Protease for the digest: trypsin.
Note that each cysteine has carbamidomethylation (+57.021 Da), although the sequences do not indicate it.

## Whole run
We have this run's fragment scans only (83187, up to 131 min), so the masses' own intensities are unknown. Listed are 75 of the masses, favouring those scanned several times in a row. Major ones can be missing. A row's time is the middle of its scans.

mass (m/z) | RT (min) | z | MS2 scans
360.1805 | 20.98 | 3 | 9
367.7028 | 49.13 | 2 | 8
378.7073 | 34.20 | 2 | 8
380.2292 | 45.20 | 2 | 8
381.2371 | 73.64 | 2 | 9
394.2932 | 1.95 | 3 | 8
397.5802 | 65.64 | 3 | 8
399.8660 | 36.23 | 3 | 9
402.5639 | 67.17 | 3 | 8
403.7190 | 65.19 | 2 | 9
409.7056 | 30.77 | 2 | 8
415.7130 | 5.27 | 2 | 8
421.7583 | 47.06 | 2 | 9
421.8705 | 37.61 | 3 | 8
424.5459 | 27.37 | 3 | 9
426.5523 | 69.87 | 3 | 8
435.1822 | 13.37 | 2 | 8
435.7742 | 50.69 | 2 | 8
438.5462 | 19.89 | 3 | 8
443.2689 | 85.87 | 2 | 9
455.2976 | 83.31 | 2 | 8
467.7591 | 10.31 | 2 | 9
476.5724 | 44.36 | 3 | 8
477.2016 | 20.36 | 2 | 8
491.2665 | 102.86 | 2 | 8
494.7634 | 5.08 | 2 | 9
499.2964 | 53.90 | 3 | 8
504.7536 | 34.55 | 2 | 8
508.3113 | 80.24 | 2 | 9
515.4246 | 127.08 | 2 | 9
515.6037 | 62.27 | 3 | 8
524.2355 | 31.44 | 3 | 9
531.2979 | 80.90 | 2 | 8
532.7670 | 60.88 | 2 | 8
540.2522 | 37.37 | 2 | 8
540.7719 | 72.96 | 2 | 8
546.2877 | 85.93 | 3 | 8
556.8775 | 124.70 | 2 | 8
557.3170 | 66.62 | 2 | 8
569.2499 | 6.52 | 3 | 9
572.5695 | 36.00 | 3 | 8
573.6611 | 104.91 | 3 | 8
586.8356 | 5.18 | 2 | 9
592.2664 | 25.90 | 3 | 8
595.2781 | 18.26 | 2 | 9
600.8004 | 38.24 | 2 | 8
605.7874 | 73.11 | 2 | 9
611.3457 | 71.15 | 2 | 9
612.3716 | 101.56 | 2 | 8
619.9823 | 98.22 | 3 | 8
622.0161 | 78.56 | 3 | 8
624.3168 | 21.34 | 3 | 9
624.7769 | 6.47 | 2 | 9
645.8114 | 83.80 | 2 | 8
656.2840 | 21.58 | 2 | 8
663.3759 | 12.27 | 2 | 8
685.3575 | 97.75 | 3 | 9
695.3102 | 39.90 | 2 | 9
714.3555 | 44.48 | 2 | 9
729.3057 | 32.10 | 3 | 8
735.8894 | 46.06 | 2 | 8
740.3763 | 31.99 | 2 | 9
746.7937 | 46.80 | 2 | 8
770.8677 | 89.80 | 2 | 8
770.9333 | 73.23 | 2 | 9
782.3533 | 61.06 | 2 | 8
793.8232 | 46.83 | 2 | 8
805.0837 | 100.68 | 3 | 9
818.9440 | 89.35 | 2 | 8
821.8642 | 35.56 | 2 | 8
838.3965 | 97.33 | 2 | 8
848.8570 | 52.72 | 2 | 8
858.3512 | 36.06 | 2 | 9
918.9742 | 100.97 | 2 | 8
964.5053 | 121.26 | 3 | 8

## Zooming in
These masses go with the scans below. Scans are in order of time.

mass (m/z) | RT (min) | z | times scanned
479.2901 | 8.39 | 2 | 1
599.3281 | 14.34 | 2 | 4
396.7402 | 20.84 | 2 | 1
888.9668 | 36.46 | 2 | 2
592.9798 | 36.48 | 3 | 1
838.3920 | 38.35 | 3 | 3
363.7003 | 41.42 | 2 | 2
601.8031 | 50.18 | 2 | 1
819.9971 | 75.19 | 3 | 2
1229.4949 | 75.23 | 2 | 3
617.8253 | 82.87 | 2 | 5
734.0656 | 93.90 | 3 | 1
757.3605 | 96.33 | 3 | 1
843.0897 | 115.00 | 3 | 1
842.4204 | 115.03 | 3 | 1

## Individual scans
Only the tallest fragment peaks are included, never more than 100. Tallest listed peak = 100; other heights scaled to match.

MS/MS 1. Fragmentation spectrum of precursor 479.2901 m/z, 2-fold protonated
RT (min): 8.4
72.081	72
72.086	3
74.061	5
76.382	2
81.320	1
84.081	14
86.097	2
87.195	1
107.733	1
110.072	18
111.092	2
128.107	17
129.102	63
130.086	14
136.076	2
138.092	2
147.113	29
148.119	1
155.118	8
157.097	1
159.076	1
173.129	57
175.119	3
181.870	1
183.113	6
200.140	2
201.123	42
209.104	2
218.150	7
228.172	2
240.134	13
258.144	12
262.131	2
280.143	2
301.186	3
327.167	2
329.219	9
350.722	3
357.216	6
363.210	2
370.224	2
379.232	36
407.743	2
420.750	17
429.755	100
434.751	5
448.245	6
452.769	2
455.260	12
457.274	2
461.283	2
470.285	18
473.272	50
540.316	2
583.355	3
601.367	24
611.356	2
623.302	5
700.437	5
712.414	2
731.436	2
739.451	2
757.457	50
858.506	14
Proposed peptides: no confident match

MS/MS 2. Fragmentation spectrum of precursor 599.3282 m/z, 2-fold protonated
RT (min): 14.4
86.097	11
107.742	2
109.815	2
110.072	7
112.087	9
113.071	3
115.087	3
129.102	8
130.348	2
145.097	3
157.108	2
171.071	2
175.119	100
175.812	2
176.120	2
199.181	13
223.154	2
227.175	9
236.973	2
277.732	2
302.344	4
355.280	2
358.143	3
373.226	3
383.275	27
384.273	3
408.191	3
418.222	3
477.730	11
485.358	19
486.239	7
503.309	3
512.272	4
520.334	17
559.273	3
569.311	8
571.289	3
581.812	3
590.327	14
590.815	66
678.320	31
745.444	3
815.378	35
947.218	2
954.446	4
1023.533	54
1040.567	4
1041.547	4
Proposed peptides: {"IIRHPQYDR": "good"}
Fragment assignments: 175.119 = y1 | 590.815 = precursor-17(2+) | 1023.533 = b8 | 815.378 = y6 | 678.320 = y5 | 383.275 = b3 | 520.334 = b4 | 590.327 = precursor-18(2+) | 199.181 = a2 | 86.097 = imm(L/I) | 477.730 = y7-17(2+) | 112.087 = imm(R-17) | 227.175 = b2 | 486.239 = y7(2+) | 110.072 = imm(H) | 512.272 = b8(2+) | 954.446 = y7-17 | 745.444 = b6 | 503.309 = b4-17 | 408.191 = y6(2+) | 373.226 = b6(2+) | 157.108 = y1-18 | 355.280 = a3

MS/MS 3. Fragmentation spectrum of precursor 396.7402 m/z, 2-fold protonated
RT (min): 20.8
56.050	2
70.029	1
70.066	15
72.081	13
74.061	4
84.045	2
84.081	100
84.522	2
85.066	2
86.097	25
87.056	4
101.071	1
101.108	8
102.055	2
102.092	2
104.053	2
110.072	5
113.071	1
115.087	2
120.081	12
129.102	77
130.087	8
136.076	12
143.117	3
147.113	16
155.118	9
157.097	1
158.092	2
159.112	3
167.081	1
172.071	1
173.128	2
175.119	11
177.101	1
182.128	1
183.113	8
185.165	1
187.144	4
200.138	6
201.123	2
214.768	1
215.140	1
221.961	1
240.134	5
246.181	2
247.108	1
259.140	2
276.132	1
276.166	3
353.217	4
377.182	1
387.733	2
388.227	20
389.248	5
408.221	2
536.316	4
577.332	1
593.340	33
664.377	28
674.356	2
Proposed peptides: {"KAGFLTR": "firm"}
Fragment assignments: 84.081 = imm(K-17) | 593.340 = y5 | 664.377 = y6 | 86.097 = imm(L/I) | 388.227 = precursor-17(2+) | 120.081 = imm(F) | 175.119 = y1 | 101.108 = a1 | 183.113 = b2-17 | 200.138 = b2 | 240.134 = b3-17 | 389.248 = y3 | 536.316 = y4 | 74.061 = imm(T) | 276.166 = y2 | 158.092 = y1-17 | 387.733 = precursor-18(2+) | 259.140 = y2-17 | 276.132 = internal-AGF | 182.128 = b2-18

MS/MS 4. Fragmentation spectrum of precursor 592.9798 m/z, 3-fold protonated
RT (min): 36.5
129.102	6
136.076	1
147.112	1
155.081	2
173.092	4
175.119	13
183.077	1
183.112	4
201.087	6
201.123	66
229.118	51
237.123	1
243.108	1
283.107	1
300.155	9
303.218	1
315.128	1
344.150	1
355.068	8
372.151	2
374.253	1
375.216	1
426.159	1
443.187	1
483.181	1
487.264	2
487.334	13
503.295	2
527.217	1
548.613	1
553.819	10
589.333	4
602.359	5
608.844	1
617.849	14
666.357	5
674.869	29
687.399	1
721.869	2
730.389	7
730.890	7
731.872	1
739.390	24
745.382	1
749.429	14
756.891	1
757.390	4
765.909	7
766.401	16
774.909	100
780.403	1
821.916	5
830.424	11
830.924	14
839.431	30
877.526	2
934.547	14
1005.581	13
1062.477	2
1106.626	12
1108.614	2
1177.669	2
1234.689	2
Proposed peptides: {"VEAENGATAGKFDLAKR": "firm"}
Fragment assignments: 774.909 = y15(2+) | 201.123 = a2 | 229.118 = b2 | 839.431 = y16(2+) | 674.869 = y13(2+) | 739.390 = y14(2+) | 766.401 = y15-17(2+) | 617.849 = y12(2+) | 830.924 = y16-17(2+) | 934.547 = y8 | 749.429 = y6 | 1005.581 = y9 | 175.119 = y1 | 487.334 = y4 | 1106.626 = y10 | 830.424 = y16-18(2+) | 553.819 = y10(2+) | 300.155 = b3 | 765.909 = y15-18(2+) | 730.890 = y14-18(2+) 13C | 730.389 = y14-18(2+) | 201.087 = internal-EA | 666.357 = y13-17(2+) | 602.359 = y5 | 173.092 = internal-AT | 589.333 = y11(2+) | 503.295 = y9(2+) | 1234.689 = y12 | 372.151 = internal-AENG | 877.526 = y7 | 1177.669 = y11 | 155.081 = internal-AT-18 | 315.128 = internal-AEN | 374.253 = y3 | 183.077 = internal-EA-18 | 243.108 = internal-NGA | 608.844 = y12-18(2+) | 375.216 = y6(2+)

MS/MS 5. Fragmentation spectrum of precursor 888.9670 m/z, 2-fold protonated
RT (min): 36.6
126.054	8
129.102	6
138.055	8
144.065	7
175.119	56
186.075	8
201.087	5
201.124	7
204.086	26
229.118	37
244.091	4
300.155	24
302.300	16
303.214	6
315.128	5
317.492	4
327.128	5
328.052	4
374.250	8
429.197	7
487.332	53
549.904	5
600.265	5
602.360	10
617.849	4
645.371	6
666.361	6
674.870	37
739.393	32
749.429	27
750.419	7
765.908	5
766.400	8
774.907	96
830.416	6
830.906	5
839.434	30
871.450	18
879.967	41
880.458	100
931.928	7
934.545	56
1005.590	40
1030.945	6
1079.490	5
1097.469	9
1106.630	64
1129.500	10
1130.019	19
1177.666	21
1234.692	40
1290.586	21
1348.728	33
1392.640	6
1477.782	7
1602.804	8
Same neutral mass as scan 4, in a different charge state and at about the same time. Shared peaks include scan 4's y10, y11, y12, y12(2+), y13(2+), y14(2+), y15(2+) and y16(2+).
Proposed peptides: {"VEAENGATAGKFDLAKR": "firm"}
Fragment assignments: 880.458 = precursor-17(2+) | 774.907 = y15(2+) | 1106.630 = y10 | 175.119 = y1 | 934.545 = y8 | 487.332 = y4 | 879.967 = precursor-18(2+) | 1234.692 = y12 | 1005.590 = y9 | 229.118 = b2 | 674.870 = y13(2+) | 1348.728 = y13 | 739.393 = y14(2+) | 839.434 = y16(2+) | 749.429 = y6 | 300.155 = b3 | 1290.586 = b13 | 1177.666 = y11 | 602.360 = y5 | 374.250 = y3 | 1602.804 = b16 | 766.400 = y15-17(2+) | 201.124 = a2 | 1477.782 = y14 | 429.197 = b4 | 666.361 = y13-17(2+) | 830.416 = y16-18(2+) | 303.214 = y2 | 600.265 = b6 | 315.128 = internal-AEN | 765.908 = y15-18(2+) | 201.087 = internal-EA | 617.849 = y12(2+) | 244.091 = internal-EN

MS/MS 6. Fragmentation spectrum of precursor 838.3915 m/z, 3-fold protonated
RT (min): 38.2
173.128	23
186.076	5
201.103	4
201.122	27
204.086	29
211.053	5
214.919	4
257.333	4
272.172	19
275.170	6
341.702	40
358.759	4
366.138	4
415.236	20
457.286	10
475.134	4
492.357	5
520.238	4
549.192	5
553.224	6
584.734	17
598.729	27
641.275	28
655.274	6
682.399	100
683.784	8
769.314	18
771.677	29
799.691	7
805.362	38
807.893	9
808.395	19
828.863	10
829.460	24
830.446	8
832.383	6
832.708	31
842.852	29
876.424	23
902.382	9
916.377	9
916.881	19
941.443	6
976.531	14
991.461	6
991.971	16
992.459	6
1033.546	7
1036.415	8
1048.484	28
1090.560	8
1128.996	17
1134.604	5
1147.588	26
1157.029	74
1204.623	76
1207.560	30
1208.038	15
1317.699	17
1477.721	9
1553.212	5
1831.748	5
Proposed peptides: {"VTGCNTEHHCIGGGGFFPQGKPR": "firm"}
Fragment assignments: 682.399 = y6 | 1204.623 = y12 | 1157.029 = y21(2+) | 341.702 = y6(2+) | 805.362 = y22(3+) | 832.708 = precursor-17(3+) | 1207.560 = y22(2+) | 842.852 = b16(2+) | 771.677 = y21(3+) | 1048.484 = y19(2+) | 598.729 = b10(2+) | 201.122 = b2 | 1147.588 = y11 | 829.460 = y7 | 876.424 = y16(2+) | 173.128 = a2 | 415.236 = y7(2+) | 272.172 = y2 | 916.881 = b17(2+) 13C | 769.314 = b15(2+) | 1317.699 = y13 | 976.531 = y8 | 457.286 = y4 | 807.893 = y15(2+) | 1477.721 = y14 | 916.377 = b17(2+) | 683.784 = b12(2+) | 1090.560 = y10 | 1036.415 = b9 | 1033.546 = y9 | 832.383 = precursor-18(3+) | 655.274 = b11(2+) | 991.461 = y18(2+) | 1831.748 = b17

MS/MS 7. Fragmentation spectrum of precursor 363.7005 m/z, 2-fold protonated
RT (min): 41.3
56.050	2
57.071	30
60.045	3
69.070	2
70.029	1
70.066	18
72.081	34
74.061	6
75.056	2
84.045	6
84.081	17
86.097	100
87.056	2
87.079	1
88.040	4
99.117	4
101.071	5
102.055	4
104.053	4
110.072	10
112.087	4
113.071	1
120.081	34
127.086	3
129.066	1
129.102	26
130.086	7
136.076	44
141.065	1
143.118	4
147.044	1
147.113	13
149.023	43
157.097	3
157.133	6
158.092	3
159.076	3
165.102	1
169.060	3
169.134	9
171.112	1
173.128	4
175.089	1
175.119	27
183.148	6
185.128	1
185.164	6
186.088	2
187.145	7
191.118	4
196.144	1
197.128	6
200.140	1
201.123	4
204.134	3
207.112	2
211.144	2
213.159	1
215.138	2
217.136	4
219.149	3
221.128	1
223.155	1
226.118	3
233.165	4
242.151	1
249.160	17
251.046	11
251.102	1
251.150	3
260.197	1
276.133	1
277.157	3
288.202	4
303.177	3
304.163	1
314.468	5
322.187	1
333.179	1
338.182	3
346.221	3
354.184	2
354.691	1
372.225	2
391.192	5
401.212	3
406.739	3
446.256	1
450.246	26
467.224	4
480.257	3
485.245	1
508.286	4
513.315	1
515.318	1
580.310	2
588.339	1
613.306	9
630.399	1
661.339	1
Proposed peptides: no confident match

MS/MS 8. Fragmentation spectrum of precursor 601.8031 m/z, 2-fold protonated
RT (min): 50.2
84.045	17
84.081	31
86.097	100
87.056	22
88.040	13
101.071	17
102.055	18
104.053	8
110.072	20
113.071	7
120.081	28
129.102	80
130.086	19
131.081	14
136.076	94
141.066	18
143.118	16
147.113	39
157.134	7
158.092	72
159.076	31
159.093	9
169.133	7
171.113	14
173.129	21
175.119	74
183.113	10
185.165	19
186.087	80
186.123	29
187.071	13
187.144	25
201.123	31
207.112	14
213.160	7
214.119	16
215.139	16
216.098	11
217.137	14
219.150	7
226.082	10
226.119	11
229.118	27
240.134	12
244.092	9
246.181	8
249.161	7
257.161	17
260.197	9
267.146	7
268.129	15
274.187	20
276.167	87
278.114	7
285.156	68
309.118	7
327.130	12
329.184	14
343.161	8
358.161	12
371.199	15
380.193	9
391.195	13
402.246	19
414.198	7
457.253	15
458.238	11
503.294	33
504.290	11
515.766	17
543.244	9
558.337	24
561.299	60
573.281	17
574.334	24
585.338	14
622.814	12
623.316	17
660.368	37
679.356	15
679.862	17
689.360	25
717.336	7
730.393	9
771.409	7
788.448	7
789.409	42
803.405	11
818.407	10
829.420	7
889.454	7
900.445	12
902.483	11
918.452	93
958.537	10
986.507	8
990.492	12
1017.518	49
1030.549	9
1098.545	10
Proposed peptides: {"NAVEEVGIDTR": "firm"}
Fragment assignments: 86.097 = imm(L/I) | 918.452 = y8 | 276.167 = y2 | 186.087 = b2 | 175.119 = y1 | 158.092 = a2 | 285.156 = b3 | 561.299 = y5 | 1017.518 = y9 | 789.409 = y7 | 660.368 = y6 | 87.056 = a1 | 102.055 = imm(E) | 84.045 = imm(E-18) | 257.161 = a3 | 268.129 = b3-17 | 88.040 = imm(D) | 391.195 = y3 | 900.445 = y8-18 | 358.161 = internal-VEE | 543.244 = b5 | 267.146 = b3-18 | 414.198 = b4

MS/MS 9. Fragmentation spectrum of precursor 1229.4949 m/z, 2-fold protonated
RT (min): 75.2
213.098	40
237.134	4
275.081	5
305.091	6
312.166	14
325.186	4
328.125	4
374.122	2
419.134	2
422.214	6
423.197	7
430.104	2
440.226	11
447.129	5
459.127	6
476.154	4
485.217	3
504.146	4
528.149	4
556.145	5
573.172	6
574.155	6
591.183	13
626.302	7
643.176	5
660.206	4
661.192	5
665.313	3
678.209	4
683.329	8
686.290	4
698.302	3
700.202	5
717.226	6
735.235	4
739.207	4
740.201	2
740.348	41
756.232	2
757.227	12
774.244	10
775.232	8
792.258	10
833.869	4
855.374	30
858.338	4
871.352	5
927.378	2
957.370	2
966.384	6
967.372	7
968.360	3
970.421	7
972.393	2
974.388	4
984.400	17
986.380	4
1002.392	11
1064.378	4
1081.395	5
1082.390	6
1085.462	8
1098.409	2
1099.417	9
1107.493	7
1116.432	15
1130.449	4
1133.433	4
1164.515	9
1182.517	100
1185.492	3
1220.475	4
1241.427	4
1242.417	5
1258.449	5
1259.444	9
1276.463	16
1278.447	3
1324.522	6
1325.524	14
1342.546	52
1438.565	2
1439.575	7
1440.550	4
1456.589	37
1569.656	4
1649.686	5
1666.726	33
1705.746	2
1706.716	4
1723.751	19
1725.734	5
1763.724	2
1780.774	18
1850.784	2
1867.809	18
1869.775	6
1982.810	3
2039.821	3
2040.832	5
Proposed peptides: {"SGCNGDSGGPLNCPTEDGGWQVHG": "firm"}
Fragment assignments: 1182.517 = y11 | 1342.546 = y12 | 740.348 = y7 | 213.098 = y2 | 1456.589 = y13 | 1666.726 = y15 | 855.374 = y8 | 1723.751 = y16 | 1780.774 = y17 | 1867.809 = y18 | 1276.463 = b13 | 1116.432 = b12 | 1325.524 = y12-17 | 312.166 = y3 | 591.183 = b6 | 1002.392 = b11 | 440.226 = y4 | 792.258 = b9 | 774.244 = b9-18 | 1259.444 = b13-17 | 1099.417 = b12-17 | 1164.515 = y11-18 | 683.329 = y6 | 1085.462 = y10 | 775.232 = b9-17 | 626.302 = y5 | 1439.575 = y13-17 | 423.197 = y4-17 | 422.214 = y4-18 | 459.127 = b5-17 | 1324.522 = y12-18 | 305.091 = b3 | 717.226 = b8-18 | 573.172 = b6-18 | 574.155 = b6-17 | 1258.449 = b13-18 | 447.129 = internal-CNGD | 1649.686 = y15-17 | 661.192 = b7-17 | 2040.832 = y20 13C | 275.081 = internal-CN | 660.206 = b7-18 | 735.235 = b8 | 237.134 = internal-VH | 476.154 = b5 | 1569.656 = y14 | 678.209 = b7 | 1220.475 = precursor-18(2+) | 833.869 = y15(2+) | 325.186 = internal-PLN | 1706.716 = y16-17 | 2039.821 = y20 | 1982.810 = y19 | 485.217 = internal-PLNC | 1763.724 = y17-17 | 419.134 = b4 | 1850.784 = y18-17 | 1438.565 = y13-18 | 1705.746 = y16-18

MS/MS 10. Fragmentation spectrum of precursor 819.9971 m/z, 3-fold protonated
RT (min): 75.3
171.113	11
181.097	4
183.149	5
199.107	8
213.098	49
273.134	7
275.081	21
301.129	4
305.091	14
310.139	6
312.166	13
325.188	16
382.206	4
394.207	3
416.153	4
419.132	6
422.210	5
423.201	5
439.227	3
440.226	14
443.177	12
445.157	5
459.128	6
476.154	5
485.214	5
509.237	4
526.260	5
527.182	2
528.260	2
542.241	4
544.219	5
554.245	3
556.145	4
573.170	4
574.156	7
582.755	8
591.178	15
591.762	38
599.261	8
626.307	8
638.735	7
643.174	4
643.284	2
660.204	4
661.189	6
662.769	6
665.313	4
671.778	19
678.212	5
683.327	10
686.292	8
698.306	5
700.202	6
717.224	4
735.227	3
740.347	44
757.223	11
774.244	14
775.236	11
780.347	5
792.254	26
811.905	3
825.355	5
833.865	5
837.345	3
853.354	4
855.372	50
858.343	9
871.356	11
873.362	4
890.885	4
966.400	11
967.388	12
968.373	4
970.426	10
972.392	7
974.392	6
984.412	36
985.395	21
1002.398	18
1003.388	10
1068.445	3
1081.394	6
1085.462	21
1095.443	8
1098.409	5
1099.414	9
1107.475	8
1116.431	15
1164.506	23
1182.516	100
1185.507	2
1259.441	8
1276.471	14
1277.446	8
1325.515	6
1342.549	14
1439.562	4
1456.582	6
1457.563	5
Same neutral mass as scan 9, at another charge and at about the same time. Recurring here: that scan's y6, y7, y8, y10, y11, y12, y13 and y15(2+).
Proposed peptides: {"SGCNGDSGGPLNCPTEDGGWQVHG": "firm"}
Fragment assignments: 1182.516 = y11 | 855.372 = y8 | 213.098 = y2 | 740.347 = y7 | 591.762 = y11(2+) | 984.412 = y9 | 792.254 = b9 | 1164.506 = y11-18 | 1085.462 = y10 | 275.081 = internal-CN | 671.778 = y12(2+) | 1002.398 = b11 | 325.188 = internal-PLN | 1116.431 = b12 | 591.178 = b6 | 305.091 = b3 | 440.226 = y4 | 1342.549 = y12 | 1276.471 = b13 | 774.244 = b9-18 | 312.166 = y3 | 443.177 = internal-PTED | 967.388 = y9-17 | 966.400 = y9-18 | 171.113 = internal-PT-28 | 775.236 = b9-17 | 683.327 = y6 | 1099.414 = b12-17 | 582.755 = y11-18(2+) | 199.107 = internal-PT | 1259.441 = b13-17 | 626.307 = y5 | 574.156 = b6-17 | 459.128 = b5-17 | 974.392 = a11 | 662.769 = y12-18(2+) | 419.132 = b4 | 661.189 = b7-17 | 1325.515 = y12-17 | 1456.582 = y13 | 1098.409 = b12-18 | 833.865 = y15(2+) | 678.212 = b7 | 423.201 = y4-17 | 476.154 = b5 | 485.214 = internal-PLNC | 825.355 = y15-17(2+) | 301.129 = internal-GGW | 717.224 = b8-18 | 181.097 = internal-PT-18 | 382.206 = internal-GPLN | 660.204 = b7-18 | 890.885 = y17(2+) | 1439.562 = y13-17 | 573.170 = b6-18 | 416.153 = internal-DGGW | 1068.445 = y10-17 | 735.227 = b8

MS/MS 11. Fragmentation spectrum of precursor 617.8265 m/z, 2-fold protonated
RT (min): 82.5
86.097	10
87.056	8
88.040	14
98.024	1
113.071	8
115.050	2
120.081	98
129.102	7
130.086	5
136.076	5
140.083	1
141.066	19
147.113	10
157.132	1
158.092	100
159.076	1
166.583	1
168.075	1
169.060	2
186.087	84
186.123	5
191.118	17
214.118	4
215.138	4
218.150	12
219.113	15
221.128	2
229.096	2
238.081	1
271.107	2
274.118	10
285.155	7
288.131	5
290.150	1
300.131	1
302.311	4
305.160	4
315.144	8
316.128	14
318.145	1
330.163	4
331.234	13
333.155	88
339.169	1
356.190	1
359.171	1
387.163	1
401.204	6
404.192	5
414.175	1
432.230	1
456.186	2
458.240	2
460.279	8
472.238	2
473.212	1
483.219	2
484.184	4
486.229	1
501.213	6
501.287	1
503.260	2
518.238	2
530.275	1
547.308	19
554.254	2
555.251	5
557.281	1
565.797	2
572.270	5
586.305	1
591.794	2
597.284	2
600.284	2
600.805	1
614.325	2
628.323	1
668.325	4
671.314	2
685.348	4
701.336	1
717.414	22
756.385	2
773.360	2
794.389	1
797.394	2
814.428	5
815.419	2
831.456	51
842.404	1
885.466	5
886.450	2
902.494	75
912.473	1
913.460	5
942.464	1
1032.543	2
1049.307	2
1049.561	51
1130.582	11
Proposed peptides: {"NAFANVASELAK": "firm"}
Fragment assignments: 158.092 = a2 | 120.081 = imm(F) | 333.155 = b3 | 186.087 = b2 | 902.494 = y9 | 1049.561 = y10 | 831.456 = y8 | 717.414 = y7 | 547.308 = y5 | 141.066 = internal-AS-18 | 191.118 = internal-AF-28 | 219.113 = internal-AF | 316.128 = b3-17 | 331.234 = y3 | 218.150 = y2 | 147.113 = y1 | 86.097 = imm(L/I) | 315.144 = b3-18 | 460.279 = y4 | 87.056 = a1 | 129.102 = y1-18 | 285.155 = internal-ANV | 501.213 = b5-17 | 401.204 = internal-ASEL | 404.192 = b4 | 885.466 = y9-17 | 130.086 = y1-17 | 814.428 = y8-17 | 186.123 = internal-NV-28 | 330.163 = internal-SEL | 214.118 = internal-NV | 305.160 = a3 | 1032.543 = y10-17 | 169.060 = b2-17 | 518.238 = b5 | 671.314 = b7-17 | 356.190 = internal-ANVA | 387.163 = b4-17 | 290.150 = internal-AFA | 168.075 = b2-18 | 159.076 = internal-AS

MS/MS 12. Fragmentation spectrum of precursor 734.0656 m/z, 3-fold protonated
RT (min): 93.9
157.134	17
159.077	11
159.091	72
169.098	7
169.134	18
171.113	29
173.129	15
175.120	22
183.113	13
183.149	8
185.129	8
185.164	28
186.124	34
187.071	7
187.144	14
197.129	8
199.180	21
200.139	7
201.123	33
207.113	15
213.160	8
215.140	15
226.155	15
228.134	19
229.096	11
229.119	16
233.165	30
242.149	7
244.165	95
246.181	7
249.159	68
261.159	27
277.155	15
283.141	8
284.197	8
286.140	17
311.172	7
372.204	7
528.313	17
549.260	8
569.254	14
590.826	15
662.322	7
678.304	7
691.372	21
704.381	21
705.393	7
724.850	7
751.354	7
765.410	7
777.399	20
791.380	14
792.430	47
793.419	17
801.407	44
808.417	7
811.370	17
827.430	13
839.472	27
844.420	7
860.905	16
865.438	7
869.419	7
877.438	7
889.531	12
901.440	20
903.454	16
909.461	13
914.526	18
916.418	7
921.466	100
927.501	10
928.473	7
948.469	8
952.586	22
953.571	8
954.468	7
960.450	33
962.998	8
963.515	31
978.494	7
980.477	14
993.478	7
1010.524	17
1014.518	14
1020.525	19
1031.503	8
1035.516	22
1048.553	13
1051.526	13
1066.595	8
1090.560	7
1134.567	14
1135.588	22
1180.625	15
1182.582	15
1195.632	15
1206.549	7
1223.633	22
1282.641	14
Proposed peptides: {"GLWGKPTVLNNVETYANVPK": "good"}
Fragment assignments: 921.466 = y8 | 244.165 = y2 | 159.091 = imm(W) | 792.430 = y7 | 171.113 = b2 | 839.472 = b8 | 691.372 = y6 | 1020.525 = y9 | 528.313 = y5 | 903.454 = y8-18 | 590.826 = b11(2+) | 1180.625 = b11 | 226.155 = y2-18 | 1134.567 = y10 | 1066.595 = b10 | 311.172 = internal-NVP | 372.204 = internal-WGK

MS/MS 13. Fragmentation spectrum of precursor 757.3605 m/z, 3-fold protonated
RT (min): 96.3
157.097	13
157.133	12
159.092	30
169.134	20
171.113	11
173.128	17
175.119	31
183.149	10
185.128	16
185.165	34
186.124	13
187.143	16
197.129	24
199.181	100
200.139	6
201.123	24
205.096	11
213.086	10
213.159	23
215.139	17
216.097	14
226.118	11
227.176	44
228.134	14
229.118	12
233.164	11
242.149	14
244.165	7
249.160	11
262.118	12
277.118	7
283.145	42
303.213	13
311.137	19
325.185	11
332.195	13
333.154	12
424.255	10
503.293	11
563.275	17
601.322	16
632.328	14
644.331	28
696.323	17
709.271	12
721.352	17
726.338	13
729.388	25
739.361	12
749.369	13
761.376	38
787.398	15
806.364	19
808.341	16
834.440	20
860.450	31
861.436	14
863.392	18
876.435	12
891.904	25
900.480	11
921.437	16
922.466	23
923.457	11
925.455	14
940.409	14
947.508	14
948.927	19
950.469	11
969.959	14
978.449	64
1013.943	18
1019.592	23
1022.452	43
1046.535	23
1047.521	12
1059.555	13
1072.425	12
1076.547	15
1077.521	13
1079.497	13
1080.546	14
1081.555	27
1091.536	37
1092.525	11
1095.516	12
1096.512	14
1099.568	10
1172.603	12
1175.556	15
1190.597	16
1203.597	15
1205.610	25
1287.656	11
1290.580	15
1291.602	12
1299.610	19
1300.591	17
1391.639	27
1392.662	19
Proposed peptides: {"IIFNGNGYTDEWVEEAEKR": "firm"}
Fragment assignments: 199.181 = a2 | 227.176 = b2 | 1022.452 = y17(2+) | 761.376 = y6 | 175.119 = y1 | 860.450 = y7 | 159.092 = imm(W) | 1391.639 = y11 | 891.904 = y15(2+) | 1046.535 = y8 | 806.364 = y13(2+) | 948.927 = y16(2+) | 1013.943 = y17-17(2+) | 863.392 = y14(2+) | 696.323 = y11(2+) | 1175.556 = y9 | 1290.580 = y10 | 632.328 = y5 | 861.436 = b8-18 | 940.409 = y16-17(2+) | 1096.512 = b10 13C | 1077.521 = b10-18 | 303.213 = y2 | 1095.516 = b10 | 503.293 = y4

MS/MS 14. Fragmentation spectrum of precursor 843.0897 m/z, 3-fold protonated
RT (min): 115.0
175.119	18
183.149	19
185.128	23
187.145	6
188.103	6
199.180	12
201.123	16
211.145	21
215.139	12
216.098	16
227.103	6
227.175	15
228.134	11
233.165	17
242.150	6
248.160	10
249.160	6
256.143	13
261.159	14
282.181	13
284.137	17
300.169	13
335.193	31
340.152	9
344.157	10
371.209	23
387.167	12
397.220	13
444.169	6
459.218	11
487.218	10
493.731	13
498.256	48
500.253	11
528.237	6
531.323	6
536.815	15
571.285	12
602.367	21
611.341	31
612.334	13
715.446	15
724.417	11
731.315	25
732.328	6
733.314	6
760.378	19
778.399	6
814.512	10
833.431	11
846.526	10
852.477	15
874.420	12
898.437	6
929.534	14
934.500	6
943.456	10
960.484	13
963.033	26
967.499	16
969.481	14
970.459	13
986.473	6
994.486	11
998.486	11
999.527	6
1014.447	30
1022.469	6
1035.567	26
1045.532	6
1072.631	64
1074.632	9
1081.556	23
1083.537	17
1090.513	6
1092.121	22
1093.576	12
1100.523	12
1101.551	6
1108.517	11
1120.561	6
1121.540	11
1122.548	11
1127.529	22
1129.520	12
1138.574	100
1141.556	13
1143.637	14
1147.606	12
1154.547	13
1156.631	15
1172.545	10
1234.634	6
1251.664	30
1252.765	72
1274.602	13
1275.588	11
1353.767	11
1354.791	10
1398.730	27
Proposed peptides: {"IAWEACPWLFLGNDQIIYSTK with an M+2 precursor": "firm"}
Fragment assignments: 1138.574 = y10 | 498.256 = y4 | 335.193 = y3 | 611.341 = y5 | 1014.447 = b8 | 1251.664 = y11 | 1398.730 = y12 | 731.315 = b6 | 371.209 = b3 | 185.128 = b2 | 1081.556 = y9 | 1127.529 = b9 | 967.499 = y8 | 852.477 = y7 | 969.481 = y16-17(2+) | 1274.602 = b10 | 397.220 = internal-PWL | 387.167 = internal-AWE | 571.285 = b5 | 500.253 = b4 | 1122.548 = y10-17 13C | 1121.540 = y10-17 | 724.417 = y6 | 248.160 = y2 | 1120.561 = y10-18 | 1234.634 = y11-17 | 444.169 = internal-CPW

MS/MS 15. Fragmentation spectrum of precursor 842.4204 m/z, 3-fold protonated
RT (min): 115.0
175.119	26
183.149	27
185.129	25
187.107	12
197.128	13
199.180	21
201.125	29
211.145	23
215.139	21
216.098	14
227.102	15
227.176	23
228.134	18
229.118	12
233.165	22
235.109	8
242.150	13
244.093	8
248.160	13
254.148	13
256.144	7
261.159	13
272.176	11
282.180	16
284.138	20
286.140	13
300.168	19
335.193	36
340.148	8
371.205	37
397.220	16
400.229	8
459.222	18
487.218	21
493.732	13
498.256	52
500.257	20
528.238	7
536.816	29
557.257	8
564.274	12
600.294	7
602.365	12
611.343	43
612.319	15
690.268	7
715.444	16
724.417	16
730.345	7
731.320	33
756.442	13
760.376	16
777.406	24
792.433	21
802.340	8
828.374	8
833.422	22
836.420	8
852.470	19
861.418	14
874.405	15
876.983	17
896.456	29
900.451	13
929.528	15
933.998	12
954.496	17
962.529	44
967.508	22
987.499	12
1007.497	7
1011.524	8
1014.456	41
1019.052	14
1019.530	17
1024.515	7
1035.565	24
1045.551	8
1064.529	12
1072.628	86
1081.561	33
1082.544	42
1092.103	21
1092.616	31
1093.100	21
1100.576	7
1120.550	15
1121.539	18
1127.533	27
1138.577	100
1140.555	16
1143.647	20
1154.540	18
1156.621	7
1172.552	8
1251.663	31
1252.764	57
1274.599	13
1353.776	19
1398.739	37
Proposed peptides: {"IAWEACPWLFLGNDQIIYSTK": "firm"}
Fragment assignments: 1138.577 = y10 | 498.256 = y4 | 611.343 = y5 | 1014.456 = b8 | 371.205 = b3 | 1398.739 = y12 | 335.193 = y3 | 731.320 = b6 | 1081.561 = y9 | 1251.663 = y11 | 1127.533 = b9 | 185.129 = b2 | 967.508 = y8 | 500.257 = b4 | 852.470 = y7 | 1121.539 = y10-17 | 724.417 = y6 | 1120.550 = y10-18 | 1274.599 = b10 | 248.160 = y2 | 1064.529 = y9-17 | 828.374 = b7 | 836.420 = precursor-18(3+) | 557.257 = internal-CPWL

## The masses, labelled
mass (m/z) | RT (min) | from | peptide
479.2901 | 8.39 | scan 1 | unlabelled
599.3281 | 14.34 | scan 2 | IIRHPQYDR
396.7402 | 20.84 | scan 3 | KAGFLTR
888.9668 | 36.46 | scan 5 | VEAENGATAGKFDLAKR
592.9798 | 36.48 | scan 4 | VEAENGATAGKFDLAKR
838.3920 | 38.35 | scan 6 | VTGCNTEHHCIGGGGFFPQGKPR
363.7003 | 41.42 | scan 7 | unlabelled
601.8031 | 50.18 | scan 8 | NAVEEVGIDTR
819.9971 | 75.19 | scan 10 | SGCNGDSGGPLNCPTEDGGWQVHG
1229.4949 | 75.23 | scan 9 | SGCNGDSGGPLNCPTEDGGWQVHG
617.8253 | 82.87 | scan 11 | NAFANVASELAK
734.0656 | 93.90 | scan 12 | GLWGKPTVLNNVETYANVPK
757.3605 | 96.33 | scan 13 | IIFNGNGYTDEWVEEAEKR
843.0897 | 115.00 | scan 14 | IAWEACPWLFLGNDQIIYSTK with an M+2 precursor
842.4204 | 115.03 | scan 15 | IAWEACPWLFLGNDQIIYSTK